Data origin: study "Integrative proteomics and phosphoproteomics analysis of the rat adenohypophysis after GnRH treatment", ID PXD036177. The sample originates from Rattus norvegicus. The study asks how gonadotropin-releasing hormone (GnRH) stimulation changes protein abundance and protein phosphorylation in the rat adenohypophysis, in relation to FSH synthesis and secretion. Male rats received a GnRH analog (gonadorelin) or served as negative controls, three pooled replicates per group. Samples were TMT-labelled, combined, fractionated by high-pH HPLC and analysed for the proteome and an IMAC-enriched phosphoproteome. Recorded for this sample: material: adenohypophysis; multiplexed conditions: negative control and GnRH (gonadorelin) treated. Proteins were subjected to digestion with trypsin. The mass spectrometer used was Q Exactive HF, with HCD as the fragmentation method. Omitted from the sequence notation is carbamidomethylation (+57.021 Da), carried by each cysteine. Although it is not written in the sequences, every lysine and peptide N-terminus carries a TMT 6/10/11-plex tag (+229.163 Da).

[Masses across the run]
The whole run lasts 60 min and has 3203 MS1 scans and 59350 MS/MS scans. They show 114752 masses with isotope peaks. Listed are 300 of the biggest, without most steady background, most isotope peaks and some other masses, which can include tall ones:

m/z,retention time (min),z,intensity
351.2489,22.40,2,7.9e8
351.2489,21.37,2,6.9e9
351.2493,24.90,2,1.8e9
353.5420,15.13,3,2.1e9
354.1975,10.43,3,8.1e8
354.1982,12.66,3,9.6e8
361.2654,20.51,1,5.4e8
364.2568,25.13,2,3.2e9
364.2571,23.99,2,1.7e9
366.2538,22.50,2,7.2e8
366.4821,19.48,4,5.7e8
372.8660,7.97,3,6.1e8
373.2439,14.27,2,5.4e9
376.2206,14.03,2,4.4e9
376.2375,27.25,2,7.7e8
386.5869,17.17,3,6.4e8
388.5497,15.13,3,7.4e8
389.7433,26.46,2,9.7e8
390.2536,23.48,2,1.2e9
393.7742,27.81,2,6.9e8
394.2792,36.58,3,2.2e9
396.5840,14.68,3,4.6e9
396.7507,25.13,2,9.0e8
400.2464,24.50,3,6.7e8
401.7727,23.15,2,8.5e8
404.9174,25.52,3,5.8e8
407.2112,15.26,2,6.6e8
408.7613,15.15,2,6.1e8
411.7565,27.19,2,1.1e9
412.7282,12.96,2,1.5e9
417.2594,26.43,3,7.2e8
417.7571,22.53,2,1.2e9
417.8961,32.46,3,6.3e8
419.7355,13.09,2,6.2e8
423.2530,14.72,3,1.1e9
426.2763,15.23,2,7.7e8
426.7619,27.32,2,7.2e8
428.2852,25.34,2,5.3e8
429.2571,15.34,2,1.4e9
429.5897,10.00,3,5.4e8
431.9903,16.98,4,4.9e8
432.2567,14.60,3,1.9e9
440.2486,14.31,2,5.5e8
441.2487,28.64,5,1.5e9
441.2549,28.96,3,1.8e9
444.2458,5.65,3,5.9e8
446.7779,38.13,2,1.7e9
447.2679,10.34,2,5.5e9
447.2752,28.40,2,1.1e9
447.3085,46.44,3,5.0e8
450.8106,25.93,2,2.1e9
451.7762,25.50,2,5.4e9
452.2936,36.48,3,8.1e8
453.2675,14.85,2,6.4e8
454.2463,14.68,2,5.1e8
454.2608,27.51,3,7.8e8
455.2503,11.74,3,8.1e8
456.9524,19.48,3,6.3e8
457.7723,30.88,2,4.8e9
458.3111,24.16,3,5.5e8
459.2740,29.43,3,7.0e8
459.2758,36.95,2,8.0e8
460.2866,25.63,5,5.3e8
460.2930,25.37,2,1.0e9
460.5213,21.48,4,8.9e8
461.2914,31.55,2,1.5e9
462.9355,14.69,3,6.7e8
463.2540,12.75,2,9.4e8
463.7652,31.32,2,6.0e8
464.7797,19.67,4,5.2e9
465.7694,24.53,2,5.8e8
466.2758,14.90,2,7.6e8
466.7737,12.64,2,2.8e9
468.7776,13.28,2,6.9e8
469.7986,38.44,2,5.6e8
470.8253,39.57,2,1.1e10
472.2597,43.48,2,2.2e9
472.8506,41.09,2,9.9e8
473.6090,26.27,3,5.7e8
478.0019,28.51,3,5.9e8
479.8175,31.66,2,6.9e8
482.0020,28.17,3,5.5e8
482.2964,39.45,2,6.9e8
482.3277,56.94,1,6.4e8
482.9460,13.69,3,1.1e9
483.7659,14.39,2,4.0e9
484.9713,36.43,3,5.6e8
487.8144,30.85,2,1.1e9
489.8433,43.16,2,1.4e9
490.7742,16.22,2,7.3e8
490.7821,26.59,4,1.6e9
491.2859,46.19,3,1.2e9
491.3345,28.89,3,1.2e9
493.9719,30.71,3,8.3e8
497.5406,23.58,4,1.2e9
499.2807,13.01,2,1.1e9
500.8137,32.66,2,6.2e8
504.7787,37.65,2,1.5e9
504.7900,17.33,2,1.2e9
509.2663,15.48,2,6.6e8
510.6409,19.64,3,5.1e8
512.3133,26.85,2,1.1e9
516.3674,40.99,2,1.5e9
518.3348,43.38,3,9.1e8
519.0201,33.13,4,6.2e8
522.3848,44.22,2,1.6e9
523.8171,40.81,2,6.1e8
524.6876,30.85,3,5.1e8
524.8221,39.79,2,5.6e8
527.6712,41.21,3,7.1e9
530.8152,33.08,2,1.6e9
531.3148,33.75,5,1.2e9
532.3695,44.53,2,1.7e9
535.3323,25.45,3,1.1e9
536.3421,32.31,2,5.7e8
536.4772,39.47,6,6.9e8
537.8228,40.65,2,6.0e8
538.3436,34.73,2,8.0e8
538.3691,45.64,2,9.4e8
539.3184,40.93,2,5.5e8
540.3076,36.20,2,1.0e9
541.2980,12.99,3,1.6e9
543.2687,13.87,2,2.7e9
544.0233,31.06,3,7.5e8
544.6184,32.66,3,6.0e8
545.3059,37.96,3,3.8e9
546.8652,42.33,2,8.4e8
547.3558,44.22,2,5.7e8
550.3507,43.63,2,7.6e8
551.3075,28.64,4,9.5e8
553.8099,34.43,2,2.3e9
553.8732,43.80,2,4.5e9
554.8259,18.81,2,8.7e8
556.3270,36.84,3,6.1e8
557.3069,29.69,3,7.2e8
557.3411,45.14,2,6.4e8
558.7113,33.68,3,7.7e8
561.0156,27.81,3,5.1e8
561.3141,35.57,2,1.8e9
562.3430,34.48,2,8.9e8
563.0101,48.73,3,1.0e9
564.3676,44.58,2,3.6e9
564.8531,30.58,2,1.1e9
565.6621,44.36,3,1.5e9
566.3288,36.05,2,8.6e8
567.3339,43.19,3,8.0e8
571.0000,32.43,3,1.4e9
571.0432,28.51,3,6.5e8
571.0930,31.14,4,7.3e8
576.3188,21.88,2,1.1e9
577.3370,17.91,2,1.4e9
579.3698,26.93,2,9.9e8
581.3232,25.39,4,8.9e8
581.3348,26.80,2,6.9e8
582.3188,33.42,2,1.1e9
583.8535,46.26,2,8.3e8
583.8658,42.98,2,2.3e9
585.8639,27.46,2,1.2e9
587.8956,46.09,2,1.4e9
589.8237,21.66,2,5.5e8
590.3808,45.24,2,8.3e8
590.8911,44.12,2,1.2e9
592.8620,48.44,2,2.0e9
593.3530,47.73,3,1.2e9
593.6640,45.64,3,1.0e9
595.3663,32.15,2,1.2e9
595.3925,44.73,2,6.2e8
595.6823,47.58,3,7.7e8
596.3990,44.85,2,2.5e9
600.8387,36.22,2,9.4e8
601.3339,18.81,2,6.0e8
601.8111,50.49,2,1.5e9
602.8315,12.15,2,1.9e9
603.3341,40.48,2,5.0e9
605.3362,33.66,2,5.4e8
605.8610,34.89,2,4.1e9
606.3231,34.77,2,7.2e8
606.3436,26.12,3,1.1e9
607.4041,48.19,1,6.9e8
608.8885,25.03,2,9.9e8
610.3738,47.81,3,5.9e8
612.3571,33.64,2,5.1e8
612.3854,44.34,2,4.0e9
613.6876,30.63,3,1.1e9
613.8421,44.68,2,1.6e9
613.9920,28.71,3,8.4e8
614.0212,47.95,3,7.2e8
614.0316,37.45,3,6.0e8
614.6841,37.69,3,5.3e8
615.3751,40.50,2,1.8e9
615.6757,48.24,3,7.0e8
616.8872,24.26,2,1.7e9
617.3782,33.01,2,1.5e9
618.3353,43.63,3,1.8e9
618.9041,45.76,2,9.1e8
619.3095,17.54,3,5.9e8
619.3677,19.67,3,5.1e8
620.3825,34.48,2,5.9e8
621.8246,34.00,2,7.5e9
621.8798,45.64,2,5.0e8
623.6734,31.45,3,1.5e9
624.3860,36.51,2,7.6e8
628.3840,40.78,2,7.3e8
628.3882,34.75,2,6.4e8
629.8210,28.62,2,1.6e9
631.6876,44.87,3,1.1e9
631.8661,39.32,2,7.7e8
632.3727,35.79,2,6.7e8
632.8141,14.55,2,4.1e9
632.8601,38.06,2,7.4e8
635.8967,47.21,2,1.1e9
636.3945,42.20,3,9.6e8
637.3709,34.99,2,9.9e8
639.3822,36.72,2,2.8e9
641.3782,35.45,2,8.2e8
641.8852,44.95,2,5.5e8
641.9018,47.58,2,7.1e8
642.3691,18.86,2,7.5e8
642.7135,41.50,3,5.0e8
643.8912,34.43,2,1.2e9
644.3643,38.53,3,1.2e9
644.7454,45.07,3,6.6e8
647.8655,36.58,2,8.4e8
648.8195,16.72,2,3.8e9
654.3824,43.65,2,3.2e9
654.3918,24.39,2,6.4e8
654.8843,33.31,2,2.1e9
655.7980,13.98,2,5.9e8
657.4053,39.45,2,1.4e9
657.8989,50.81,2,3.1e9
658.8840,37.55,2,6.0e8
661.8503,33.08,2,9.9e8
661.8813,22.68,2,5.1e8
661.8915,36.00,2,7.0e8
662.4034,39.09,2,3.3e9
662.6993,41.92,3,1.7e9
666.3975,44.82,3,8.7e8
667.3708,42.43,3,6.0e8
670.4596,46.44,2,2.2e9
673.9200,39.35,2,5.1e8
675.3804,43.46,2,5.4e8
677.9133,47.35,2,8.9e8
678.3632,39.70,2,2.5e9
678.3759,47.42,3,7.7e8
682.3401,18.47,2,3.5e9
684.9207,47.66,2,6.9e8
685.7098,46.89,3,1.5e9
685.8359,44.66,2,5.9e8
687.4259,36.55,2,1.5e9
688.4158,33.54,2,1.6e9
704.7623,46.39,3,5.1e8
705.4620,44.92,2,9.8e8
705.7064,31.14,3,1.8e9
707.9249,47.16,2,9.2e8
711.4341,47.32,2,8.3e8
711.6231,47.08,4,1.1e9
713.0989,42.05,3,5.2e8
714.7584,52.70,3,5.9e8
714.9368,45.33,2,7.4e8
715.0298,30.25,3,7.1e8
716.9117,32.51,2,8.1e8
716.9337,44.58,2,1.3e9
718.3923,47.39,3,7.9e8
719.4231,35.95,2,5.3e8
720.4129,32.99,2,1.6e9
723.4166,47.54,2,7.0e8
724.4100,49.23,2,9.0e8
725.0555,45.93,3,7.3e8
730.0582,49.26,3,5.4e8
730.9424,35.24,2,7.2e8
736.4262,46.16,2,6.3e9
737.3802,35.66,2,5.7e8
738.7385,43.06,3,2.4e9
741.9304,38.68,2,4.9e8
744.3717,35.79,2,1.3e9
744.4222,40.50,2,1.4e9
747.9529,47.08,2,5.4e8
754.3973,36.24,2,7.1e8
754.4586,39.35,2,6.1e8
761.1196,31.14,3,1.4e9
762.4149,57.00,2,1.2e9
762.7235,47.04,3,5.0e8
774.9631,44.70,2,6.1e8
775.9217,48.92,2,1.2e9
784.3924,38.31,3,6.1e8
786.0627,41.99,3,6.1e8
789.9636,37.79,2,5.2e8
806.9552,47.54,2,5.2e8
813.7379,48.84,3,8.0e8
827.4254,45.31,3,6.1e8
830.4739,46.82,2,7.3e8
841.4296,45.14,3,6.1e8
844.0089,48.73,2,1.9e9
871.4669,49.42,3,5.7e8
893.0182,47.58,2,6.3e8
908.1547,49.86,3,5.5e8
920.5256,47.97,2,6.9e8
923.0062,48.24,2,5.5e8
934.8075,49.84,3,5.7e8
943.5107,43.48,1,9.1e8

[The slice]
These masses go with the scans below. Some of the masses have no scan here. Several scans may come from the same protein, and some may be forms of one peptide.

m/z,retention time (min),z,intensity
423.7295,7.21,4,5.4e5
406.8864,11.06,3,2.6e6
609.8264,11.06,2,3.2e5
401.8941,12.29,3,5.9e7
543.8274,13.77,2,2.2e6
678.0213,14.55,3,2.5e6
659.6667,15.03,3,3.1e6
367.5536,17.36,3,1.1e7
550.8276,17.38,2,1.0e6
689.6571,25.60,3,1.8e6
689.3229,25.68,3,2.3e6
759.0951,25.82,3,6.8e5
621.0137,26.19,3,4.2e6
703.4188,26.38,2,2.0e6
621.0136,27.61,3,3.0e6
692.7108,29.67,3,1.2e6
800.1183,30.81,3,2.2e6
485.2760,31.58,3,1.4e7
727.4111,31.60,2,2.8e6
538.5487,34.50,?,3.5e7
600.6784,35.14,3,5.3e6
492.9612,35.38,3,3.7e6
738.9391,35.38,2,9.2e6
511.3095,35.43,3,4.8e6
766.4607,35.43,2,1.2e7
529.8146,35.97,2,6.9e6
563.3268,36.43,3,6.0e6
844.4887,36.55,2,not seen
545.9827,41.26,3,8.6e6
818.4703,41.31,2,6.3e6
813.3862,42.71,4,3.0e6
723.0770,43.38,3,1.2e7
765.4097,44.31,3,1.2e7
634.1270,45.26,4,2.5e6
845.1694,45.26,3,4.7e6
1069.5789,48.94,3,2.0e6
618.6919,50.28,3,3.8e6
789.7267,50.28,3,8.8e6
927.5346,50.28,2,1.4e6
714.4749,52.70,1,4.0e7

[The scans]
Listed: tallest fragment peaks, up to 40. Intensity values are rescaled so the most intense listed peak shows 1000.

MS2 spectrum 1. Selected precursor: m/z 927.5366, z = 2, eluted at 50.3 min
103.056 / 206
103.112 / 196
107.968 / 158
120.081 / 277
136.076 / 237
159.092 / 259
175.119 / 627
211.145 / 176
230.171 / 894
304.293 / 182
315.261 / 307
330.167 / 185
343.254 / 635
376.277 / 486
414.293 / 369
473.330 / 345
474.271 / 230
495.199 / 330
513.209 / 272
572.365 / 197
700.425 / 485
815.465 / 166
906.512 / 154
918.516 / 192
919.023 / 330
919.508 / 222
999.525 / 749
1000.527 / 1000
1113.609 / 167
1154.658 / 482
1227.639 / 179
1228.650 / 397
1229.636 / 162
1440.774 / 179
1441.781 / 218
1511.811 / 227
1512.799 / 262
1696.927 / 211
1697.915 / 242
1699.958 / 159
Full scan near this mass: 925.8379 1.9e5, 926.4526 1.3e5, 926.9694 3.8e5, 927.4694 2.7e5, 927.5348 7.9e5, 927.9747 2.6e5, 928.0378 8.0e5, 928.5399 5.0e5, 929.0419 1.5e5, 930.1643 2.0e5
Peptide: LAGTQPLEVLEAVQ(+0.98)R 0.95
Matched peaks: 175.119 y1+, 230.171 cleaved tag, 315.261 a1+, 343.254 b1+, 414.293 b2+, 474.271 y4+, 572.365 b4+, 700.425 b5+, 815.465 y7+, 918.516 prec-H2O++, 919.023 prec-NH3++, 1154.658 y10+, 1440.774 y13+, 1441.781 y13+ 13C, 1511.811 y14+

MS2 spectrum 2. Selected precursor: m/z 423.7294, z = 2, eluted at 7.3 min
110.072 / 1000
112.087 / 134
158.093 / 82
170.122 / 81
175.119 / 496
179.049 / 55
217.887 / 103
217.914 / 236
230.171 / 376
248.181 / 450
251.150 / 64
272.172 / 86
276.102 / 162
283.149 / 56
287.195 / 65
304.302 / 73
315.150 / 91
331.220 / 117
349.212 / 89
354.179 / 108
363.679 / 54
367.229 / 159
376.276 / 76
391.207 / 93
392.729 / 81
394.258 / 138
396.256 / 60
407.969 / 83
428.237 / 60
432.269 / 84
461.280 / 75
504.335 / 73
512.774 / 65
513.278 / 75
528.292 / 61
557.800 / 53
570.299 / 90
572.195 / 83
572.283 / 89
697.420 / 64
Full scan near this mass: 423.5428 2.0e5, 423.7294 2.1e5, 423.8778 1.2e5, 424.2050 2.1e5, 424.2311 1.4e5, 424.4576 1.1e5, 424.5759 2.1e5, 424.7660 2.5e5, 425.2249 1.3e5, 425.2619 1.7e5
Peptide: unknown

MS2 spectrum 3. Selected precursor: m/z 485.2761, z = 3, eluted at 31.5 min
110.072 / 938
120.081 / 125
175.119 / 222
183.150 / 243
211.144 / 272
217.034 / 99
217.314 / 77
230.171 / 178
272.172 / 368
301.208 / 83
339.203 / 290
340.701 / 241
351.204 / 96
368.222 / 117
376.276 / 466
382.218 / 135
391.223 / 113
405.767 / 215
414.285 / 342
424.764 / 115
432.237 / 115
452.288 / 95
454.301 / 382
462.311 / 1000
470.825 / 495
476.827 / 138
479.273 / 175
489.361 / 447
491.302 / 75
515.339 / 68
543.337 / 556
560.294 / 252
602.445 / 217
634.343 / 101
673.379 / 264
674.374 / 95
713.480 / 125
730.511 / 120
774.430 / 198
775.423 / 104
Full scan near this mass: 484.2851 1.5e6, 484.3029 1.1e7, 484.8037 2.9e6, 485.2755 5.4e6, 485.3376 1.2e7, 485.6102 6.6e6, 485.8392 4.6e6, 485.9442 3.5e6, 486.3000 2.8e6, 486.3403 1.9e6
Peptide: AIEHTLQWAR 0.99
Matched peaks: 110.072 imm. H, 175.119 y1+, 230.171 cleaved tag, 301.208 b1+, 340.701 b4++, 382.218 b5-H2O++, 391.223 b5++, 432.237 y3+, 479.273 prec-H2O+++, 515.339 a3+, 543.337 b3+, 560.294 y4+, 673.379 y5+, 774.430 y6+

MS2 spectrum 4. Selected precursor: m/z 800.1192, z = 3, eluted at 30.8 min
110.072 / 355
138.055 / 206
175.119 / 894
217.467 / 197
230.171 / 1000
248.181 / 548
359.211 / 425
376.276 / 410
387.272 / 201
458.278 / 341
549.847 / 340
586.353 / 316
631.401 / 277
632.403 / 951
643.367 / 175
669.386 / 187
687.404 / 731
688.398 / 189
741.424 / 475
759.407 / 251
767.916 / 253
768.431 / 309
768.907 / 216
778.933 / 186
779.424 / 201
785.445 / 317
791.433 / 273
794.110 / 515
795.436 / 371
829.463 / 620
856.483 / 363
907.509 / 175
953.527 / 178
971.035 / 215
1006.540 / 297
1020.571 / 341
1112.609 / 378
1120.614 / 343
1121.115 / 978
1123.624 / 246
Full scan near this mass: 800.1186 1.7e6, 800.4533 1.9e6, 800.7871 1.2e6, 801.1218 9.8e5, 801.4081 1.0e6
Peptide: EVQTPVSNSEKPQELVR 0.90
Matched peaks: 175.119 y1+, 230.171 cleaved tag, 359.211 b1+, 387.272 y3+, 458.278 b2+, 549.847 y7++, 669.386 b4-H2O+, 741.424 y6+, 794.110 prec-H2O+++, 829.463 b11++, 856.483 y13++, 953.527 b7-NH3+, 971.035 y15++, 1006.540 b14++, 1020.571 y16++, 1112.609 b16++

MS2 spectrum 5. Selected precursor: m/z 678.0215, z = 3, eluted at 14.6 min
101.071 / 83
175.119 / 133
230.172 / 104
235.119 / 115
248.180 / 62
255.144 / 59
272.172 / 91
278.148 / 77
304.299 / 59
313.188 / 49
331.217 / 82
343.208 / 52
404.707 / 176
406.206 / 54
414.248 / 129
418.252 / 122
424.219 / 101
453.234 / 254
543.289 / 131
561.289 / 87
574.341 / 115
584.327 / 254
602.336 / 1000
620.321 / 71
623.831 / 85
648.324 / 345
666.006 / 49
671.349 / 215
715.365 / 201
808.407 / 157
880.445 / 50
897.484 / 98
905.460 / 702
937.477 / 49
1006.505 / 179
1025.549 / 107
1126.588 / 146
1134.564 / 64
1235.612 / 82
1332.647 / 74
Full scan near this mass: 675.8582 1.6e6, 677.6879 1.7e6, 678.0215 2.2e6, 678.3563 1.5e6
Peptide: TSPSPPTQTPHQEAAPR as its M+1 isotope 0.99
Matched peaks: 101.071 imm. Q, 175.119 y1+, 230.172 cleaved tag, 235.119 internal PH, 255.144 y2-NH3+, 272.172 y2+, 331.217 b1+, 343.208 y3+, 404.707 y7++, 414.248 y4+, 418.252 b2+, 424.219 internal PPTQ, 453.234 y8++, 543.289 y5+, 574.341 a4+, 584.327 b4-H2O+, 602.336 b4+, 671.349 y6+, 715.365 y13++, 808.407 y7+, 880.445 b15++, 897.484 b7+, 905.460 y8+, 1006.505 y9+, 1025.549 b8+, 1126.588 b9+, 1134.564 y10+, 1235.612 y11+

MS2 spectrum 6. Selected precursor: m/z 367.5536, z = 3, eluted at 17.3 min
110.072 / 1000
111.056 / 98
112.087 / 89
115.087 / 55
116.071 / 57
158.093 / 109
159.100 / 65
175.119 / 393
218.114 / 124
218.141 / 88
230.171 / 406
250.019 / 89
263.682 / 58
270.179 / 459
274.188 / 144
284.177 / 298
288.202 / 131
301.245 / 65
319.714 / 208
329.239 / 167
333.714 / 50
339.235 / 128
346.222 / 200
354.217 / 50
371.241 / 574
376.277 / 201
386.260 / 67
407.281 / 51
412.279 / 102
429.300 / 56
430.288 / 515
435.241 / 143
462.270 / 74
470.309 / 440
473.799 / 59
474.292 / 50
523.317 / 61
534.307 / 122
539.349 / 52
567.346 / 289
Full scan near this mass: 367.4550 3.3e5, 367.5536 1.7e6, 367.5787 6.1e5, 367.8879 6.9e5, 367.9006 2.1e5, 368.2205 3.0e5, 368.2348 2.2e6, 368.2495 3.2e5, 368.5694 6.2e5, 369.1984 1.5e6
Peptide: VTHVM(+15.99)IR 0.99
Matched peaks: 110.072 imm. H, 112.087 imm. R-NH3, 158.093 y1-NH3+, 175.119 y1+, 230.171 cleaved tag, 284.177 b3++, 288.202 y2+, 301.245 a1+, 329.239 b1+, 333.714 b4++, 346.222 prec-CH4SO+++, 371.241 y3-CH4SO+, 412.279 b2-H2O+, 430.288 b2+, 435.241 y3+, 470.309 y4-CH4SO+, 534.307 y4+, 539.349 a3+, 567.346 b3+

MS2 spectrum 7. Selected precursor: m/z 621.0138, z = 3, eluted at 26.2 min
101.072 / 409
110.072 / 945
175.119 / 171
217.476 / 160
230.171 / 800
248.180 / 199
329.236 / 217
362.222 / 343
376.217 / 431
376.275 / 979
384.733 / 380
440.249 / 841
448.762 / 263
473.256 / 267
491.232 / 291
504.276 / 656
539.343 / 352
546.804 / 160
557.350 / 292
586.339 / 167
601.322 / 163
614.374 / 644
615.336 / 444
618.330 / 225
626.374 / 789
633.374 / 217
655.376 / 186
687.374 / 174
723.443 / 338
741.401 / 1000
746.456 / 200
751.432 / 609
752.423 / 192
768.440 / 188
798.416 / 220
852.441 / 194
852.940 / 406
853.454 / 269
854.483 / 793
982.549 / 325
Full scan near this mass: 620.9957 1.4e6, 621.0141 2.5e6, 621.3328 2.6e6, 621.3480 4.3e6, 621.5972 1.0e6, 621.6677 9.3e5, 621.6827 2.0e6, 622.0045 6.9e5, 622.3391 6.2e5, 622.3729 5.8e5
Peptide: VVQ(+0.98)GHQQLDSYK 0.98
Matched peaks: 101.072 imm. Q, 110.072 imm. H, 230.171 cleaved tag, 329.236 b1+, 376.217 b5++, 376.275 y1+, 440.249 b6++, 504.276 b7++, 539.343 y2+, 546.804 y7-H2O++, 557.350 b3+, 614.374 b4+, 615.336 prec-NH3+++, 618.330 b9++, 626.374 y3+, 741.401 y4+, 751.432 b5+, 854.483 y5+, 982.549 y6+

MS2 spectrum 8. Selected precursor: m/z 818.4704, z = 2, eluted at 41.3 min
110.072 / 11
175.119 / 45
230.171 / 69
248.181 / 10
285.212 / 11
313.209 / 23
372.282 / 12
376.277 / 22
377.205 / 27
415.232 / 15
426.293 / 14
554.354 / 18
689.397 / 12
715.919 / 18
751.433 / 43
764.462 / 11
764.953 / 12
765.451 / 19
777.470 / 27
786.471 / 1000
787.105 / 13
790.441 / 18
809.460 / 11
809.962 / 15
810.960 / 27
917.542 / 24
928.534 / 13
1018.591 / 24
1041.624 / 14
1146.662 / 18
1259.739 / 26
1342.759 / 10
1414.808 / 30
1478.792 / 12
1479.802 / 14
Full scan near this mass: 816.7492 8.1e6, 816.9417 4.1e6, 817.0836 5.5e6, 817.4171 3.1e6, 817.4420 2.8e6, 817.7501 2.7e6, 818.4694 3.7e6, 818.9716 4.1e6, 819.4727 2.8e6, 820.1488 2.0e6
Peptide: M(+15.99)LQTSSVLVSGLR 0.90
Matched peaks: 175.119 y1+, 230.171 cleaved tag, 377.205 b1+, 415.232 y4-NH3+, 426.293 b2-CH4SO+, 554.354 b3-CH4SO+, 786.471 prec-CH4SO++, 809.460 prec-H2O++, 809.962 prec-NH3++, 917.542 y9+, 928.534 b7-CH4SO+, 1018.591 y10+, 1146.662 y11+, 1259.739 y12+

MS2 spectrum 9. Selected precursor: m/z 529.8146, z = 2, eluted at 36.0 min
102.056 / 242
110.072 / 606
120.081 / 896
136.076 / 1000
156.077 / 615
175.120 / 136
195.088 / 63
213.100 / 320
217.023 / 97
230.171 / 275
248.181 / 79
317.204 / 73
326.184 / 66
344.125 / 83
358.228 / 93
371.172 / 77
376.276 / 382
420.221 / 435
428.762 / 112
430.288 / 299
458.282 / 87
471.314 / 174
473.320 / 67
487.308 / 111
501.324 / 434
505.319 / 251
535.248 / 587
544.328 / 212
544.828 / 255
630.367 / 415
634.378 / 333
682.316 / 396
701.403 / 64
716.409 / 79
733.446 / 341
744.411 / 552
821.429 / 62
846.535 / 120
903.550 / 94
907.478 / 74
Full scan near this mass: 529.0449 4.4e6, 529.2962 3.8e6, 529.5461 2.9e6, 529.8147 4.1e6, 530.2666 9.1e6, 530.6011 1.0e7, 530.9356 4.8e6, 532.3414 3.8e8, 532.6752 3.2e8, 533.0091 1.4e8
Peptide: QLYVLGH 0.99
Matched peaks: 110.072 imm. H, 136.076 imm. Y, 156.077 y1+, 195.088 y2-H2O+, 213.100 y2+, 230.171 cleaved tag, 326.184 y3+, 358.228 b1+, 471.314 b2+, 634.378 b3+, 701.403 y6+, 733.446 b4+, 846.535 b5+, 903.550 b6+

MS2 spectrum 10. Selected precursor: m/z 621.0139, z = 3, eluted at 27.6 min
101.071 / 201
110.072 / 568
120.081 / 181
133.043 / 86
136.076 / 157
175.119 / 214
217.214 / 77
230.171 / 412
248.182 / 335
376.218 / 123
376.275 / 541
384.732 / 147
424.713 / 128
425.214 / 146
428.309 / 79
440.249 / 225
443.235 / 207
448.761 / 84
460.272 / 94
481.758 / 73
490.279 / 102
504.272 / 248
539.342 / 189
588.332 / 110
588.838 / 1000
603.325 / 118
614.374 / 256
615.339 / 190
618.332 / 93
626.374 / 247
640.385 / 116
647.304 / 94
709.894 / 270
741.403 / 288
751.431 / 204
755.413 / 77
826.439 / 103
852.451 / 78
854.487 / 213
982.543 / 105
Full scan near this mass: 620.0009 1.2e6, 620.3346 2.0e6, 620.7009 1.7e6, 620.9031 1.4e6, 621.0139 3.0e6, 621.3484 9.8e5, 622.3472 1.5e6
The same precursor as scan 7. Recurring here: scan 7's b6++, b9++, y1+, y2+, y3+, y4+, y5+ and y6+.
Peptide: VVQ(+0.98)GHQQLDSYK 0.98
Matched peaks: 101.071 imm. Q, 110.072 imm. H, 136.076 imm. Y, 230.171 cleaved tag, 376.218 b5++, 376.275 y1+, 428.309 b2+, 440.249 b6++, 539.342 y2+, 614.374 b4+, 615.339 prec-NH3+++, 618.332 b9++, 626.374 y3+, 741.403 y4+, 751.431 b5+, 854.487 y5+, 982.543 y6+

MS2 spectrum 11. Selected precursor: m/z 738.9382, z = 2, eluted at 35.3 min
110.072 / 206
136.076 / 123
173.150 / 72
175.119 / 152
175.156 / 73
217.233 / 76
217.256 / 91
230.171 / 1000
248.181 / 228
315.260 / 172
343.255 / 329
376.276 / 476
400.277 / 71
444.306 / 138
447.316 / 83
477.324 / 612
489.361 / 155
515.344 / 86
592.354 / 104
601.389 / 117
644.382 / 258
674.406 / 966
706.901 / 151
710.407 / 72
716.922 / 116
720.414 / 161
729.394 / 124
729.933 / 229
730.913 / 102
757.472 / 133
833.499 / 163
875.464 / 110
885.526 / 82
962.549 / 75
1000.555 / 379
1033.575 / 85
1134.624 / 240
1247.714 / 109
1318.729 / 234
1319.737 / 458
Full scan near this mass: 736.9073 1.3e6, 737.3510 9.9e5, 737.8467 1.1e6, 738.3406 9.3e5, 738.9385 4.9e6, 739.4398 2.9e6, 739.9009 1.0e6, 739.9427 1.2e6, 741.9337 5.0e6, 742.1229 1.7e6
Peptide: LTAELQDTK 0.99
Matched peaks: 230.171 cleaved tag, 315.260 a1+, 343.255 b1+, 376.276 y1+, 444.306 b2+, 477.324 y2+, 515.344 b3+, 592.354 y3+, 644.382 b4+, 720.414 y4+, 729.933 prec-H2O++, 757.472 b5+, 833.499 y5+, 885.526 b6+, 962.549 y6+, 1000.555 b7+, 1033.575 y7+, 1134.624 y8+

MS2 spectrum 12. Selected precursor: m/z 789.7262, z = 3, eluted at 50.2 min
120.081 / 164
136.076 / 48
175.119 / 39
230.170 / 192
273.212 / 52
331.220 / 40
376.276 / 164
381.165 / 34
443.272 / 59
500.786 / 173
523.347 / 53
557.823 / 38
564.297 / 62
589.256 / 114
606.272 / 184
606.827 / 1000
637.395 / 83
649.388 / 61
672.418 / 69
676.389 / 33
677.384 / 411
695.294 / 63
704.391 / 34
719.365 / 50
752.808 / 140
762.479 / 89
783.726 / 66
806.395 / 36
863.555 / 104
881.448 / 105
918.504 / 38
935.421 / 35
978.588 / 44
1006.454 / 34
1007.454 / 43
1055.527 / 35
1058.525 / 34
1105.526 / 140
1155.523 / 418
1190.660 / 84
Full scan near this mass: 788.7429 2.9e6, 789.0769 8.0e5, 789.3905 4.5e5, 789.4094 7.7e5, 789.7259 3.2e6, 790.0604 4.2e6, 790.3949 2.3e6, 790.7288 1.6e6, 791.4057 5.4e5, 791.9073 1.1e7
Peptide: TCDISFSDPDDLLNFK plus a sodium ion in place of a proton (+21.982 Da), site not determined 0.90
Matched peaks: 120.081 imm. F, 230.170 cleaved tag, 331.220 b1+, 376.276 y1+, 523.347 y2+, 606.272 b3+, 637.395 y3+, 719.365 b4+, 783.726 prec-H2O+++, 806.395 b5+, 863.555 y5+, 881.448 y13++, 978.588 y6+, 1190.660 y8+

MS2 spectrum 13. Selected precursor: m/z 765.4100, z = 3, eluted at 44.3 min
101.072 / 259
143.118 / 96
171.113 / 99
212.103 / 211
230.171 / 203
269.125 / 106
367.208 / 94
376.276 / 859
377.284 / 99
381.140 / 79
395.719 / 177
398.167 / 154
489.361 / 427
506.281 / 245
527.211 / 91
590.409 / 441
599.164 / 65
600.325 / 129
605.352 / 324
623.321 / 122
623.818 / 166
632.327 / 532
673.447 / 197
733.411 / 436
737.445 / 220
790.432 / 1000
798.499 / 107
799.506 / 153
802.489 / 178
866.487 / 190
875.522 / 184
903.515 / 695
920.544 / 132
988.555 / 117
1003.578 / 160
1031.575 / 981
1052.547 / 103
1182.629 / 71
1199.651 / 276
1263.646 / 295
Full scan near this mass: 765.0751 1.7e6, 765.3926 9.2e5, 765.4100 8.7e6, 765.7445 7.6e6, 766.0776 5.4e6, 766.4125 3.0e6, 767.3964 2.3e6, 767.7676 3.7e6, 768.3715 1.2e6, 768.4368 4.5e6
Peptide: FEVQGLQPNGEEM(+15.99)TLK 0.99
Matched peaks: 101.072 imm. Q, 143.118 internal GL-CO, 171.113 internal GL, 212.103 internal PN, 230.171 cleaved tag, 269.125 internal PNG, 376.276 y1+, 398.167 internal PNGE, 489.361 y2+, 506.281 b2+, 527.211 internal PNGEE, 590.409 y3+, 600.325 y9-CH4SO++, 605.352 b3+, 623.321 y9-H2O++, 623.818 y9-NH3++, 632.327 y9++, 673.447 y4-CH4SO+, 733.411 b4+, 737.445 y4+, 790.432 b5+, 802.489 y5-CH4SO+, 866.487 y5+, 875.522 a6+, 903.515 b6+, 988.555 y7-CH4SO+, 1003.578 a7+, 1031.575 b7+, 1052.547 y7+, 1199.651 y9-CH4SO+, 1263.646 y9+

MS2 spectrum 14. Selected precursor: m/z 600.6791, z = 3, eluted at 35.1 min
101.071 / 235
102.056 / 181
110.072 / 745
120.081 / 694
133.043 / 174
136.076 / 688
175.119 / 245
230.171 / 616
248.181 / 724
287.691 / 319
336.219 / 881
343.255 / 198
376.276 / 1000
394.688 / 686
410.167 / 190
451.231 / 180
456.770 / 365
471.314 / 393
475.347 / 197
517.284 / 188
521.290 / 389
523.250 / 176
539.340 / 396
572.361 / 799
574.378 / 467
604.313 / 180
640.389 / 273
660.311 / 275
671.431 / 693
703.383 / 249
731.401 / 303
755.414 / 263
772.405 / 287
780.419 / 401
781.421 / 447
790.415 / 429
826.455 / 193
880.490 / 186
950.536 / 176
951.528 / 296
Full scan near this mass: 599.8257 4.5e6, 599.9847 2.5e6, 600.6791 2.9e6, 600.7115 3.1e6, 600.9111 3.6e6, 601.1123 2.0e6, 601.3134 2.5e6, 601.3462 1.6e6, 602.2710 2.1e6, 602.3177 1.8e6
Peptide: TADSVSPLEPPTK 0.99
Matched peaks: 102.056 imm. E, 230.171 cleaved tag, 287.691 y3++, 336.219 y4++, 376.276 y1+, 517.284 b3+, 574.378 y3+, 604.313 b4+, 671.431 y4+, 703.383 b5+, 772.405 b6-H2O+, 790.415 b6+

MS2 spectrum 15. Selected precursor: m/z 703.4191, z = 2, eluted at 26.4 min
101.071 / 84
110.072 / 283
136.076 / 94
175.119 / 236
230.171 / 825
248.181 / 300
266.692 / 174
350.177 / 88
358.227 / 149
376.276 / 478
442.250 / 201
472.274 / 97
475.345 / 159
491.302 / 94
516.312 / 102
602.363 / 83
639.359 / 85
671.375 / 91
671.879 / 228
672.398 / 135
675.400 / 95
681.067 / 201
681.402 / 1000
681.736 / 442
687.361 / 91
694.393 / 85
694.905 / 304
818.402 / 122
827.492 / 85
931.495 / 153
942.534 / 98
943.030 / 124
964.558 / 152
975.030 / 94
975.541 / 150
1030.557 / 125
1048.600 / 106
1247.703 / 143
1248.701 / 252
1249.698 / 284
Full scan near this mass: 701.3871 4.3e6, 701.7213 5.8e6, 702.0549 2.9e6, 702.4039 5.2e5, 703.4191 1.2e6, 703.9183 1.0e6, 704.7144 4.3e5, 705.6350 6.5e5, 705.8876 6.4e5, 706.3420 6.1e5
Peptide: QNSQMIVK 0.99
Matched peaks: 101.071 imm. Q, 230.171 cleaved tag, 358.227 b1+, 376.276 y1+, 472.274 b2+, 475.345 y2+, 687.361 b4+, 694.905 prec-NH3++, 818.402 b5+, 931.495 b6+, 1030.557 b7+, 1048.600 y7+

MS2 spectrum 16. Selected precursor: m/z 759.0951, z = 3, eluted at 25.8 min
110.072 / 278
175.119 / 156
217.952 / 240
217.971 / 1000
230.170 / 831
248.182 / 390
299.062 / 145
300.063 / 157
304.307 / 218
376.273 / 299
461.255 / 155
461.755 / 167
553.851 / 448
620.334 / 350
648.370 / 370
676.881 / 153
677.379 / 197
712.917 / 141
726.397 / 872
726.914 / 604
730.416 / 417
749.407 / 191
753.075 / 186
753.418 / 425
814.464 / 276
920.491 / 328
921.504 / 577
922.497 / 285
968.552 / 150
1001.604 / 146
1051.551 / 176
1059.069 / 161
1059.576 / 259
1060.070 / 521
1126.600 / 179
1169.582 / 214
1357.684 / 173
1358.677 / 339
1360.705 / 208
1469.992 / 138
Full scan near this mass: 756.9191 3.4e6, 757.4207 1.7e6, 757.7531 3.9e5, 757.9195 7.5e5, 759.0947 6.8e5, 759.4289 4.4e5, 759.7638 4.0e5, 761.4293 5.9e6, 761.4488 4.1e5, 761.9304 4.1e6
Peptide: unassigned

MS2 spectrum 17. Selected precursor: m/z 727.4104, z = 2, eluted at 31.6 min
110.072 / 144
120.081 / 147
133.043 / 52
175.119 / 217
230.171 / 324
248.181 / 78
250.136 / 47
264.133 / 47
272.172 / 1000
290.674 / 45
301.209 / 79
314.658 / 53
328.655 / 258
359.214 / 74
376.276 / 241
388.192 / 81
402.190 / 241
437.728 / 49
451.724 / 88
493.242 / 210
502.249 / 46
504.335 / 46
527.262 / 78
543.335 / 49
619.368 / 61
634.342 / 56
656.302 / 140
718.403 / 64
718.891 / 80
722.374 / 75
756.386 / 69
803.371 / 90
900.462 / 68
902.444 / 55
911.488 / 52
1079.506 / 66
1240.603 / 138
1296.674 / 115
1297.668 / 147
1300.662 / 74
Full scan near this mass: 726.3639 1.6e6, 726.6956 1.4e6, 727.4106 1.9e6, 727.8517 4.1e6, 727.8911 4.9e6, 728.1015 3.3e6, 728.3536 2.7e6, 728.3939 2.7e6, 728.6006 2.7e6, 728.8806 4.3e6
Peptide: AIEHTLQWAR 0.45
Matched peaks: 110.072 imm. H, 175.119 y1+, 230.171 cleaved tag, 301.209 b1+, 543.335 b3+, 718.403 prec-H2O++, 718.891 prec-NH3++, 911.488 y7+

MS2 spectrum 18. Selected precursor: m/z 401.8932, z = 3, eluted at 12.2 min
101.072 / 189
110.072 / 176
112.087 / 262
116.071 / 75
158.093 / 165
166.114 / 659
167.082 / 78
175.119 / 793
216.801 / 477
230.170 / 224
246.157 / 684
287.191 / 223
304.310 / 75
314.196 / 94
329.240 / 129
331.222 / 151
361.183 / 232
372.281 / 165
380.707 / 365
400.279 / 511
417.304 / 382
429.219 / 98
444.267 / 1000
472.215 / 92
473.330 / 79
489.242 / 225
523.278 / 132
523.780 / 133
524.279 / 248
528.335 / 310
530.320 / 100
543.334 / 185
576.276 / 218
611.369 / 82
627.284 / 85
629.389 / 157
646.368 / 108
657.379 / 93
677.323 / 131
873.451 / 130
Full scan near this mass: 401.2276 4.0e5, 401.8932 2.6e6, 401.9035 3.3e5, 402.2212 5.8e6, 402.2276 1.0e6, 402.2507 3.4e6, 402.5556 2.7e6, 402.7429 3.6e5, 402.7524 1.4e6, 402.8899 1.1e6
Peptide: VDVNTDRR 0.99
Matched peaks: 112.087 imm. R-NH3, 158.093 y1-NH3+, 166.114 y2++, 175.119 y1+, 230.170 cleaved tag, 314.196 y2-NH3+, 329.240 b1+, 331.222 y2+, 380.707 y6++, 429.219 y3-NH3+, 444.267 b2+, 543.334 b3+, 657.379 b4+, 873.451 b6+

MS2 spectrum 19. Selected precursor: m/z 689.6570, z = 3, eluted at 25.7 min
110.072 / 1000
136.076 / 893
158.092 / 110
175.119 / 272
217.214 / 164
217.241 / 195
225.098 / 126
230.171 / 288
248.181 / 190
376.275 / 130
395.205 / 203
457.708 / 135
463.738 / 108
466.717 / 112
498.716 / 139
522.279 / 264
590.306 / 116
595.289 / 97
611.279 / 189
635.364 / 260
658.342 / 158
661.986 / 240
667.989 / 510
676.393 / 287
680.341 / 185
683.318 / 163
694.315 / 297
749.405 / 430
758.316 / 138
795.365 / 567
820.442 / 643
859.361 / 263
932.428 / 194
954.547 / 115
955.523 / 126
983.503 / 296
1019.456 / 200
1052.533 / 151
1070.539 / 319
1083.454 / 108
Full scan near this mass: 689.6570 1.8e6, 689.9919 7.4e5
Peptide: EYINAYSHTM(+15.99)SEYGR as its M+1 isotope 0.99
Matched peaks: 110.072 imm. H, 136.076 imm. Y, 158.092 y1-NH3+, 175.119 y1+, 225.098 internal SH, 230.171 cleaved tag, 395.205 y3+, 466.717 y8-CH4SO++, 498.716 y8++, 522.279 b2+, 611.279 y5+, 635.364 b3+, 667.989 prec-CH4SO+++, 683.318 prec-H2O+++, 694.315 y6-CH4SO+, 749.405 b4+, 758.316 y6+, 795.365 y7-CH4SO+, 820.442 b5+, 859.361 y7+, 932.428 y8-CH4SO+, 983.503 b6+, 1019.456 y9-CH4SO+, 1052.533 b7-H2O+, 1070.539 b7+, 1083.454 y9+

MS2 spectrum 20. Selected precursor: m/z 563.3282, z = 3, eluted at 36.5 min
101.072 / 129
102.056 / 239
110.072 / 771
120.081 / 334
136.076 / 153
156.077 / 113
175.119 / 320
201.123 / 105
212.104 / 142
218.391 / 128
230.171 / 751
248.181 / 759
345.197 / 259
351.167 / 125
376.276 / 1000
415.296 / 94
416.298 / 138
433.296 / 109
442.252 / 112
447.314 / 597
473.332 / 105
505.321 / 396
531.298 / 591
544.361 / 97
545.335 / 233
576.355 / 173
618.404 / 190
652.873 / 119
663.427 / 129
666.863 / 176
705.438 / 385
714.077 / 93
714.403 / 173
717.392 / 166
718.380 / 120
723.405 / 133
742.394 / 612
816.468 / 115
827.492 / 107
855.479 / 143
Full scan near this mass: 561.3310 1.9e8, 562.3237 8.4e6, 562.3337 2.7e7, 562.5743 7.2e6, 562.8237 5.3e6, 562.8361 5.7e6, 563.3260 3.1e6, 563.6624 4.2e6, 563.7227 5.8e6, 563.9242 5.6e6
Peptide: TAEPNLQSLEK 0.99
Matched peaks: 101.072 imm. Q, 102.056 imm. E, 230.171 cleaved tag, 376.276 y1+, 505.321 y2+, 531.298 b3+, 618.404 y3+, 705.438 y4+, 714.403 a5+, 742.394 b5+, 816.468 y5-NH3+, 855.479 b6+

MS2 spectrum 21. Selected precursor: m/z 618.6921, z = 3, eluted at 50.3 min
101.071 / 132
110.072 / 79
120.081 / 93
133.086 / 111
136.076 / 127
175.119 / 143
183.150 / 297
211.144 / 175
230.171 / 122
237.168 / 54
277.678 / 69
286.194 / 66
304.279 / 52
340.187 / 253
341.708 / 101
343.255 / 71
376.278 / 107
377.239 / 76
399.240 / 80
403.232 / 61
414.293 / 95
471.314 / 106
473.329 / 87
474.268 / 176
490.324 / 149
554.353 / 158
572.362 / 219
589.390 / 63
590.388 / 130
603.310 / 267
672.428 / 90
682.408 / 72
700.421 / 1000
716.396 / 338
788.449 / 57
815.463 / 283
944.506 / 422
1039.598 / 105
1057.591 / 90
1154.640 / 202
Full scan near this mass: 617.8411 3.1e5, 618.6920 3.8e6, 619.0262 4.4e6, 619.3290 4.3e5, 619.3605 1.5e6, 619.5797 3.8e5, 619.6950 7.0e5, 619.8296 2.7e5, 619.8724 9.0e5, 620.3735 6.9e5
The same neutral mass as scan 1, in a different charge state and at about the same time. Recurring here: that scan's b1+, b2+, b4+, b5+, y1+, y4+, y7+ and y10+.
Peptide: LAGTQPLEVLEAVQ(+0.98)R 0.98
Matched peaks: 101.071 imm. Q, 175.119 y1+, 183.150 internal PL-CO, 211.144 internal PL, 230.171 cleaved tag, 340.187 internal PLE, 343.255 b1+, 403.232 y3+, 414.293 b2+, 471.314 b3+, 474.268 y4+, 554.353 b4-H2O+, 572.362 b4+, 603.310 y5+, 672.428 a5+, 682.408 b5-H2O+, 700.421 b5+, 716.396 y6+, 815.463 y7+, 944.506 y8+, 1039.598 b8+, 1057.591 y9+, 1154.640 y10+

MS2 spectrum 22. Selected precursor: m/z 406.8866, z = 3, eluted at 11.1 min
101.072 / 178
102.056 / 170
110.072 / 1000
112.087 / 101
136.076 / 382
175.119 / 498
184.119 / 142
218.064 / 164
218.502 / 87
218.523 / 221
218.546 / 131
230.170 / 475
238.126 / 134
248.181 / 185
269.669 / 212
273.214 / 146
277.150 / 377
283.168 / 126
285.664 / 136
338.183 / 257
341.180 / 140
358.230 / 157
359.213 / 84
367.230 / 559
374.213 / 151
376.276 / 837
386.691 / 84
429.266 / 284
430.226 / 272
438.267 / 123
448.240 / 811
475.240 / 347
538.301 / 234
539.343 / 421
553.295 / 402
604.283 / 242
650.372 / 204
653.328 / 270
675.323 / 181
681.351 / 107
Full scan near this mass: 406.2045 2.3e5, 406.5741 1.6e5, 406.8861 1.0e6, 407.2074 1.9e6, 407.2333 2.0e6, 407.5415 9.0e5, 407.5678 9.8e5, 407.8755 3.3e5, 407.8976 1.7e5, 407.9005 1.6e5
Peptide: QAHDSLYR 0.99
Matched peaks: 101.072 imm. Q, 110.072 imm. H, 112.087 imm. R-NH3, 136.076 imm. Y, 175.119 y1+, 230.170 cleaved tag, 338.183 y2+, 341.180 b4++, 358.230 b1+, 386.691 y6-H2O++, 429.266 b2+, 538.301 y4+, 653.328 y5+, 681.351 b4+

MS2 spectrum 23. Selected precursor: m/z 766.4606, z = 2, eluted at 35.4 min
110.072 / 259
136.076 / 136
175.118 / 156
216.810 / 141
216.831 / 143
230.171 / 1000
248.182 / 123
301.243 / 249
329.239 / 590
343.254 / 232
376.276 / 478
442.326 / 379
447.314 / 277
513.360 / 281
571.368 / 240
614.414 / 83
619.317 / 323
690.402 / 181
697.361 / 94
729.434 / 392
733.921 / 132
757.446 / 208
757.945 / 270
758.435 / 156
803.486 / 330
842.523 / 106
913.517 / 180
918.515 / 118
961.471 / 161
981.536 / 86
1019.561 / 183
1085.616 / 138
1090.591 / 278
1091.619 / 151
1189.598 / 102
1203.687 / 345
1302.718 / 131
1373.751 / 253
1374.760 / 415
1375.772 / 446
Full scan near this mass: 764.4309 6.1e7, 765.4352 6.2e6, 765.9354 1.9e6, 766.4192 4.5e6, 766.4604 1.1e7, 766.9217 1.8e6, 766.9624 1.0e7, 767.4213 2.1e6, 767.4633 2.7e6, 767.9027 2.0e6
Peptide: VIATDINEAK 0.99
Matched peaks: 230.171 cleaved tag, 301.243 a1+, 329.239 b1+, 376.276 y1+, 442.326 b2+, 447.314 y2+, 513.360 b3+, 614.414 b4+, 690.402 y4+, 729.434 b5+, 757.446 prec-H2O++, 757.945 prec-NH3++, 803.486 y5+, 842.523 b6+, 918.515 y6+, 1019.561 y7+, 1085.616 b8+, 1090.591 y8+, 1203.687 y9+

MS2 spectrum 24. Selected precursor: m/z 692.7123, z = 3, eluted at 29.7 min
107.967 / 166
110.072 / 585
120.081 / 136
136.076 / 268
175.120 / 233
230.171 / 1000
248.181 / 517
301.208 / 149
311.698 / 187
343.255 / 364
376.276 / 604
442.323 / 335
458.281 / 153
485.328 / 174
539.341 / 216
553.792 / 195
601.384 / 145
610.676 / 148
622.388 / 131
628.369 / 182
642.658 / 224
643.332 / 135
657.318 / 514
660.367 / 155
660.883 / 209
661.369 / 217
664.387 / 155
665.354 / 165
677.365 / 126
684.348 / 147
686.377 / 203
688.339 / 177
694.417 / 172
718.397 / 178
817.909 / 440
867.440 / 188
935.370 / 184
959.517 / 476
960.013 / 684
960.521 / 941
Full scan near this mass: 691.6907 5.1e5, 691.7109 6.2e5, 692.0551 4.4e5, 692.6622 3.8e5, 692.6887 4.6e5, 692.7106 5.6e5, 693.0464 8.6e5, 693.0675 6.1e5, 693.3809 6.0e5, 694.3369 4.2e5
Peptide: LVPSSQEGDRLCEK 0.90
Matched peaks: 230.171 cleaved tag, 343.255 b1+, 376.276 y1+, 442.323 b2+, 553.792 y7++, 665.354 y3+, 817.909 y12++, 867.440 y13++

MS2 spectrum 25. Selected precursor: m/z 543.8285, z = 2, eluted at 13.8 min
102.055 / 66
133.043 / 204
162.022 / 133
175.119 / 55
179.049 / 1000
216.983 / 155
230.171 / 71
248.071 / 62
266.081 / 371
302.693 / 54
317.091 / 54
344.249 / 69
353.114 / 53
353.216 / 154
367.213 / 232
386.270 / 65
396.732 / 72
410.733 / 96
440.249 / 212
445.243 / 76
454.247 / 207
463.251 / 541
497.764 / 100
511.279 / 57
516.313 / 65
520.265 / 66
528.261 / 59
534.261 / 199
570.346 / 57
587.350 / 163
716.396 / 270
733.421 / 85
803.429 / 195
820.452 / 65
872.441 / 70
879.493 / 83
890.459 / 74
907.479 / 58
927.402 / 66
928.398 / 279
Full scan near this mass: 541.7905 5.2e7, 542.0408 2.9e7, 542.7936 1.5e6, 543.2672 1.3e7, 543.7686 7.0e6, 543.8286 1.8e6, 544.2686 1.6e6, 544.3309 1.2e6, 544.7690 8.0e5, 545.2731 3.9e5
Peptide: unknown

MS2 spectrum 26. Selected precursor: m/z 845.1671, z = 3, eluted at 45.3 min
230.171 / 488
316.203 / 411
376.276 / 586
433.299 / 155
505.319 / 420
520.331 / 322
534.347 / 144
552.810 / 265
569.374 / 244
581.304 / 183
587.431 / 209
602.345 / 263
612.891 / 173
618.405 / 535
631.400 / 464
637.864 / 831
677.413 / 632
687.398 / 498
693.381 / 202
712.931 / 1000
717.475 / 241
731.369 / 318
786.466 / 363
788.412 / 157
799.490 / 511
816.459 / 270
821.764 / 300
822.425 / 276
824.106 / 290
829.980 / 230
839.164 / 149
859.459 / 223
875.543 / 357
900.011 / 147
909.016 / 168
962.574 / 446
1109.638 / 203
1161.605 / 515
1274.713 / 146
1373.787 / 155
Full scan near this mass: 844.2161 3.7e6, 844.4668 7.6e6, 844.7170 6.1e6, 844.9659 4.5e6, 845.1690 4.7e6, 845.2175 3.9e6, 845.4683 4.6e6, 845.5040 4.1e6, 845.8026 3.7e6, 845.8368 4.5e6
Peptide: KPLPSGVSEAFSGTVIEK 0.99
Matched peaks: 230.171 cleaved tag, 376.276 y1+, 505.319 y2+, 569.374 b7++, 587.431 b1+, 612.891 b8++, 618.405 y3+, 677.413 b9++, 712.931 b10++, 717.475 y4+, 786.466 b11++, 829.980 b12++, 839.164 prec-H2O+++, 875.543 y6+, 900.011 b14-H2O++, 909.016 b14++, 962.574 y7+, 1109.638 y8+

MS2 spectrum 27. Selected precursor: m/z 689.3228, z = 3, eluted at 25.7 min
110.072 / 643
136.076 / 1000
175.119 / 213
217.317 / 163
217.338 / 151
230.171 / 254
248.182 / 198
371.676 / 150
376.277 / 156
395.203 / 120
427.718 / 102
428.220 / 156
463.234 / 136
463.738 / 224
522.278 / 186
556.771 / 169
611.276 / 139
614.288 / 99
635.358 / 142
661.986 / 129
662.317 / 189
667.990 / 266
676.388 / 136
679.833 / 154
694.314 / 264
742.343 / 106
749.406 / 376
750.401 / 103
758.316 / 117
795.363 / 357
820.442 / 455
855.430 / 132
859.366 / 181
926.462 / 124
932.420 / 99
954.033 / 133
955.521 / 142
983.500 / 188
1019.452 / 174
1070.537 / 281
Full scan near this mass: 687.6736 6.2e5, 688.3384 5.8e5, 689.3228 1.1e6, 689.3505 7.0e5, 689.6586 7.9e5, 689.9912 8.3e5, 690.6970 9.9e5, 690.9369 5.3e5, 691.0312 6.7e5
Peptide: EYINAYSHTM(+15.99)SEYGR 0.99
Matched peaks: 110.072 imm. H, 136.076 imm. Y, 175.119 y1+, 230.171 cleaved tag, 395.203 y3+, 522.278 b2+, 611.276 y5+, 635.358 b3+, 667.990 prec-CH4SO+++, 694.314 y6-CH4SO+, 749.406 b4+, 758.316 y6+, 795.363 y7-CH4SO+, 820.442 b5+, 859.366 y7+, 932.420 y8-CH4SO+, 983.500 b6+, 1019.452 y9-CH4SO+, 1070.537 b7+

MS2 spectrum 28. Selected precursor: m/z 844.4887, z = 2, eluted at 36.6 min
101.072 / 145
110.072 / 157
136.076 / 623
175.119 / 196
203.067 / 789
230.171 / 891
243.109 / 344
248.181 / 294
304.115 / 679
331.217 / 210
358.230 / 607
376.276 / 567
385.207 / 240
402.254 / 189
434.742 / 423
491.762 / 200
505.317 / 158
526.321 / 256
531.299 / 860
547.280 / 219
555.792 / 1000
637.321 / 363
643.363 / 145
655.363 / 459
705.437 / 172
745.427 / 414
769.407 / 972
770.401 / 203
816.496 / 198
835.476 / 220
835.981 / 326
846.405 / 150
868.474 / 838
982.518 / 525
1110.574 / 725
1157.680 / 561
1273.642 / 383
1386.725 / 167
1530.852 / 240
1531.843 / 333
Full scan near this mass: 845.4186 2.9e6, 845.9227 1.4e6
The same neutral mass as scan 20, in a different charge state and at about the same time. The peaks in common include that scan's b3+, y1+, y2+ and y4+.
Peptide: TAEPNLQSLEK 0.99
Matched peaks: 101.072 imm. Q, 230.171 cleaved tag, 331.217 b1+, 376.276 y1+, 402.254 b2+, 505.317 y2+, 531.299 b3+, 705.437 y4+, 835.476 prec-H2O++, 835.981 prec-NH3++, 1157.680 y8+

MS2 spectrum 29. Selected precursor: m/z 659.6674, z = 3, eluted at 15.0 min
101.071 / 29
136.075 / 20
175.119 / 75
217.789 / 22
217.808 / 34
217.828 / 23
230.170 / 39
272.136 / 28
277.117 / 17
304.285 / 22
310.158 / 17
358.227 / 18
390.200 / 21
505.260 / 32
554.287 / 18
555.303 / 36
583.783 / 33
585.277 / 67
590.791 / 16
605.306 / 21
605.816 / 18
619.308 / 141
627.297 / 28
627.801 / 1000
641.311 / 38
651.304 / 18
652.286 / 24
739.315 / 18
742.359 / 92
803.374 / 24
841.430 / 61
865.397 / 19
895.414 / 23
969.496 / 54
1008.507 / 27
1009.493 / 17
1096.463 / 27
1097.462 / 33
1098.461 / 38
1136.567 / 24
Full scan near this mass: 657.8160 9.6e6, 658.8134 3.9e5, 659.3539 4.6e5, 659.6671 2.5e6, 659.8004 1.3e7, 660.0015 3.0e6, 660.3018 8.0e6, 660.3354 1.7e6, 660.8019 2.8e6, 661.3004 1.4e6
Peptide: QM(+15.99)NP(+15.99)YIQVTSHQNR 0.75
Matched peaks: 101.071 imm. Q, 136.075 imm. Y, 175.119 y1+, 230.170 cleaved tag, 272.136 y2-NH3+, 358.227 b1+, 390.200 internal P(+15.99)YI, 505.260 b2+, 554.287 y4+, 619.308 b3+, 641.311 y5+, 742.359 y6+, 841.430 y7+, 895.414 b5+, 969.496 y8+, 1008.507 b6+, 1136.567 b7+

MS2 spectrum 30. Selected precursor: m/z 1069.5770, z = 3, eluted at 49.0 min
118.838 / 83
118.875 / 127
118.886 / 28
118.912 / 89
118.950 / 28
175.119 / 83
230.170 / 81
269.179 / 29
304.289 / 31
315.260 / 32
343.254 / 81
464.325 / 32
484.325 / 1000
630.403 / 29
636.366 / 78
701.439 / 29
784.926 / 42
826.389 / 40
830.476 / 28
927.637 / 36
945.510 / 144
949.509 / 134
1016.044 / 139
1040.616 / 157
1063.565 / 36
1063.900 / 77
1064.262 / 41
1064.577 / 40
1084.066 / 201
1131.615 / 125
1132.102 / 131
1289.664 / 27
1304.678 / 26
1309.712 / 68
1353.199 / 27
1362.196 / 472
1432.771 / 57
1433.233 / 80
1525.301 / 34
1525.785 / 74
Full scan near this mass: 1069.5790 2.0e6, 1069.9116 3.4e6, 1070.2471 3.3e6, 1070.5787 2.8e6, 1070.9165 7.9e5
Peptide: ISSLAEDAVRPAEISEPGDSAGLLDPVLR 0.90
Matched peaks: 175.119 y1+, 230.170 cleaved tag, 315.260 a1+, 343.254 b1+, 484.325 y4+, 630.403 b4+, 636.366 b10++, 701.439 b5+, 784.926 b13++, 830.476 b6+, 945.510 b7+, 949.509 b16++, 1040.616 y10+, 1063.565 prec-H2O+++, 1063.900 prec-NH3+++, 1084.066 b19++, 1131.615 y22++, 1304.678 b24++, 1309.712 y13+, 1353.199 b25-H2O++, 1362.196 b25++, 1525.785 y15+

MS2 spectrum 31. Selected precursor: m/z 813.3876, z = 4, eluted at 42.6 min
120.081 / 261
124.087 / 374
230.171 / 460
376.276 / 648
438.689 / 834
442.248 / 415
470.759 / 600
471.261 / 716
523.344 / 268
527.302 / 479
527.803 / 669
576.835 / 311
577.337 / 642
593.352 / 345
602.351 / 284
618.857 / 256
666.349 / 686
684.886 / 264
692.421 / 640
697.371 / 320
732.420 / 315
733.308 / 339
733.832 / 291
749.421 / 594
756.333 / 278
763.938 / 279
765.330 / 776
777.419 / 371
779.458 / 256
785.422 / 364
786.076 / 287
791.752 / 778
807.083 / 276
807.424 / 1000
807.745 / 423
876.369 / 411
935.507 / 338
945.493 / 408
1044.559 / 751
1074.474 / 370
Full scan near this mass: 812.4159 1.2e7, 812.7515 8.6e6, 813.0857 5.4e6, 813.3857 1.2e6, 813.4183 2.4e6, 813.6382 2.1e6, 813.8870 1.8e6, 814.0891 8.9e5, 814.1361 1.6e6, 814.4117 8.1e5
Peptide: YSLVDQTSGDQSPLPPCTPTPPCAEM(+15.99)R as its M+1 isotope 0.50; else YSLVDQTSGDQSPLPPCTPTPP(+15.99)CAEMR as its M+1 isotope 0.05
Matched peaks for the leading candidate: 230.171 cleaved tag, 438.689 y7++, 593.352 b3+, 692.421 b4+, 756.333 y13-H2O++, 765.330 y13++, 876.369 y7+, 935.507 b6+, 1074.474 y9+

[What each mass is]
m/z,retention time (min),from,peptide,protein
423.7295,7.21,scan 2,no label,-
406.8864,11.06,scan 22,QAHDSLYR,Ttyh3
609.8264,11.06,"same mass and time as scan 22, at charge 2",QAHDSLYR,Ttyh3
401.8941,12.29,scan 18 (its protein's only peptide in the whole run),VDVNTDRR,Sdf4 (rests on one peptide)
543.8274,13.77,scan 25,no label,-
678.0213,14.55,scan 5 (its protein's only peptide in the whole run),TSPSPPTQTPHQEAAPR as its M+1 isotope,Slc4a2 (rests on one peptide)
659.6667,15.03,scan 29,QM(+15.99)NP(+15.99)YIQVTSHQNR (uncertain),"Uba1, if the peptide is right"
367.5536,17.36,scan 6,VTHVM(+15.99)IR,Ptpn11
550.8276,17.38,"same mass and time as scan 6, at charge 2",VTHVM(+15.99)IR,Ptpn11
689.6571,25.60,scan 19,EYINAYSHTM(+15.99)SEYGR as its M+1 isotope,Stx18
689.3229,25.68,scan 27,EYINAYSHTM(+15.99)SEYGR,Stx18
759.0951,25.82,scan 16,no label,-
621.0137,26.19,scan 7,VVQ(+0.98)GHQQLDSYK,Uba1
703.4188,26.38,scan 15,QNSQMIVK,Myo18a
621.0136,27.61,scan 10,VVQ(+0.98)GHQQLDSYK,Uba1
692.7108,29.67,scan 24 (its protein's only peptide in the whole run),LVPSSQEGDRLCEK,Ssh1 (rests on one peptide)
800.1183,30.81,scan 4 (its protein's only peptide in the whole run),EVQTPVSNSEKPQELVR,Srcap (rests on one peptide)
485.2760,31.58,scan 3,AIEHTLQWAR,Uba1
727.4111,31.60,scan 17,AIEHTLQWAR (only a guess),"Uba1, if the peptide is right"
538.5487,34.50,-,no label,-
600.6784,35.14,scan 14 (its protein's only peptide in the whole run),TADSVSPLEPPTK,Synrg (rests on one peptide)
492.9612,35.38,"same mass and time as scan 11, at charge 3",LTAELQDTK,Myo18a
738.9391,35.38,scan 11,LTAELQDTK,Myo18a
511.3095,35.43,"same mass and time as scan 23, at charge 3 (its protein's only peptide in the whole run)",VIATDINEAK,Bdh2 (rests on one peptide)
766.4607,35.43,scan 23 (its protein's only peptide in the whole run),VIATDINEAK,Bdh2 (rests on one peptide)
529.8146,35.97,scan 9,QLYVLGH,Uba1
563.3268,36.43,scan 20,TAEPNLQSLEK,Ttyh3
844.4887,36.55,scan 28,TAEPNLQSLEK,Ttyh3
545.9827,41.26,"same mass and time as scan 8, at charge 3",M(+15.99)LQTSSVLVSGLR,Uba1
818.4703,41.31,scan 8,M(+15.99)LQTSSVLVSGLR,Uba1
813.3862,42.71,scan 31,YSLVDQTSGDQSPLPPCTPTPPCAEM(+15.99)R as its M+1 isotope (only a guess),"Ptpn11, if the peptide is right"
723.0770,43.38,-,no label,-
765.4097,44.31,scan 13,FEVQGLQPNGEEM(+15.99)TLK,Uba1
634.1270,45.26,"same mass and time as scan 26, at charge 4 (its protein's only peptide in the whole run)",KPLPSGVSEAFSGTVIEK,Uri1 (rests on one peptide)
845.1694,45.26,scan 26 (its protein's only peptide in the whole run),KPLPSGVSEAFSGTVIEK,Uri1 (rests on one peptide)
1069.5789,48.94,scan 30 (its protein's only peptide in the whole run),ISSLAEDAVRPAEISEPGDSAGLLDPVLR,Mrpl4 (rests on one peptide)
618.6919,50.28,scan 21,LAGTQPLEVLEAVQ(+0.98)R,Uba1
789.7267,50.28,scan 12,"TCDISFSDPDDLLNFK plus a sodium ion in place of a proton (+21.982 Da), site not determined",Ube2m
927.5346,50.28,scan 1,LAGTQPLEVLEAVQ(+0.98)R,Uba1
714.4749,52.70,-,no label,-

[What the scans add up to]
- Scans 1, 3, 7, 8, 9, 10, 13 and 21: 6 peptides of Ubiquitin-like modifier-activating enzyme 1 (Uba1, Q5U300). These scans cover residues 58-64, 69-81, 640-649, 679-693, 912-923 and 958-973 of its 1058 residues. Scans 17 and 29 may belong here too.
- Scans 11 and 15: 2 peptides of Unconventional myosin-XVIIIa (Myo18a, D3ZFD0). These scans cover residues 130-137 and 1425-1433 of its 2044 residues.
- Scans 20, 22 and 28: 2 peptides of Protein tweety homolog (Ttyh3, A0A0G2K0W3). These scans cover residues 146-156 and 433-440 of its 526 residues.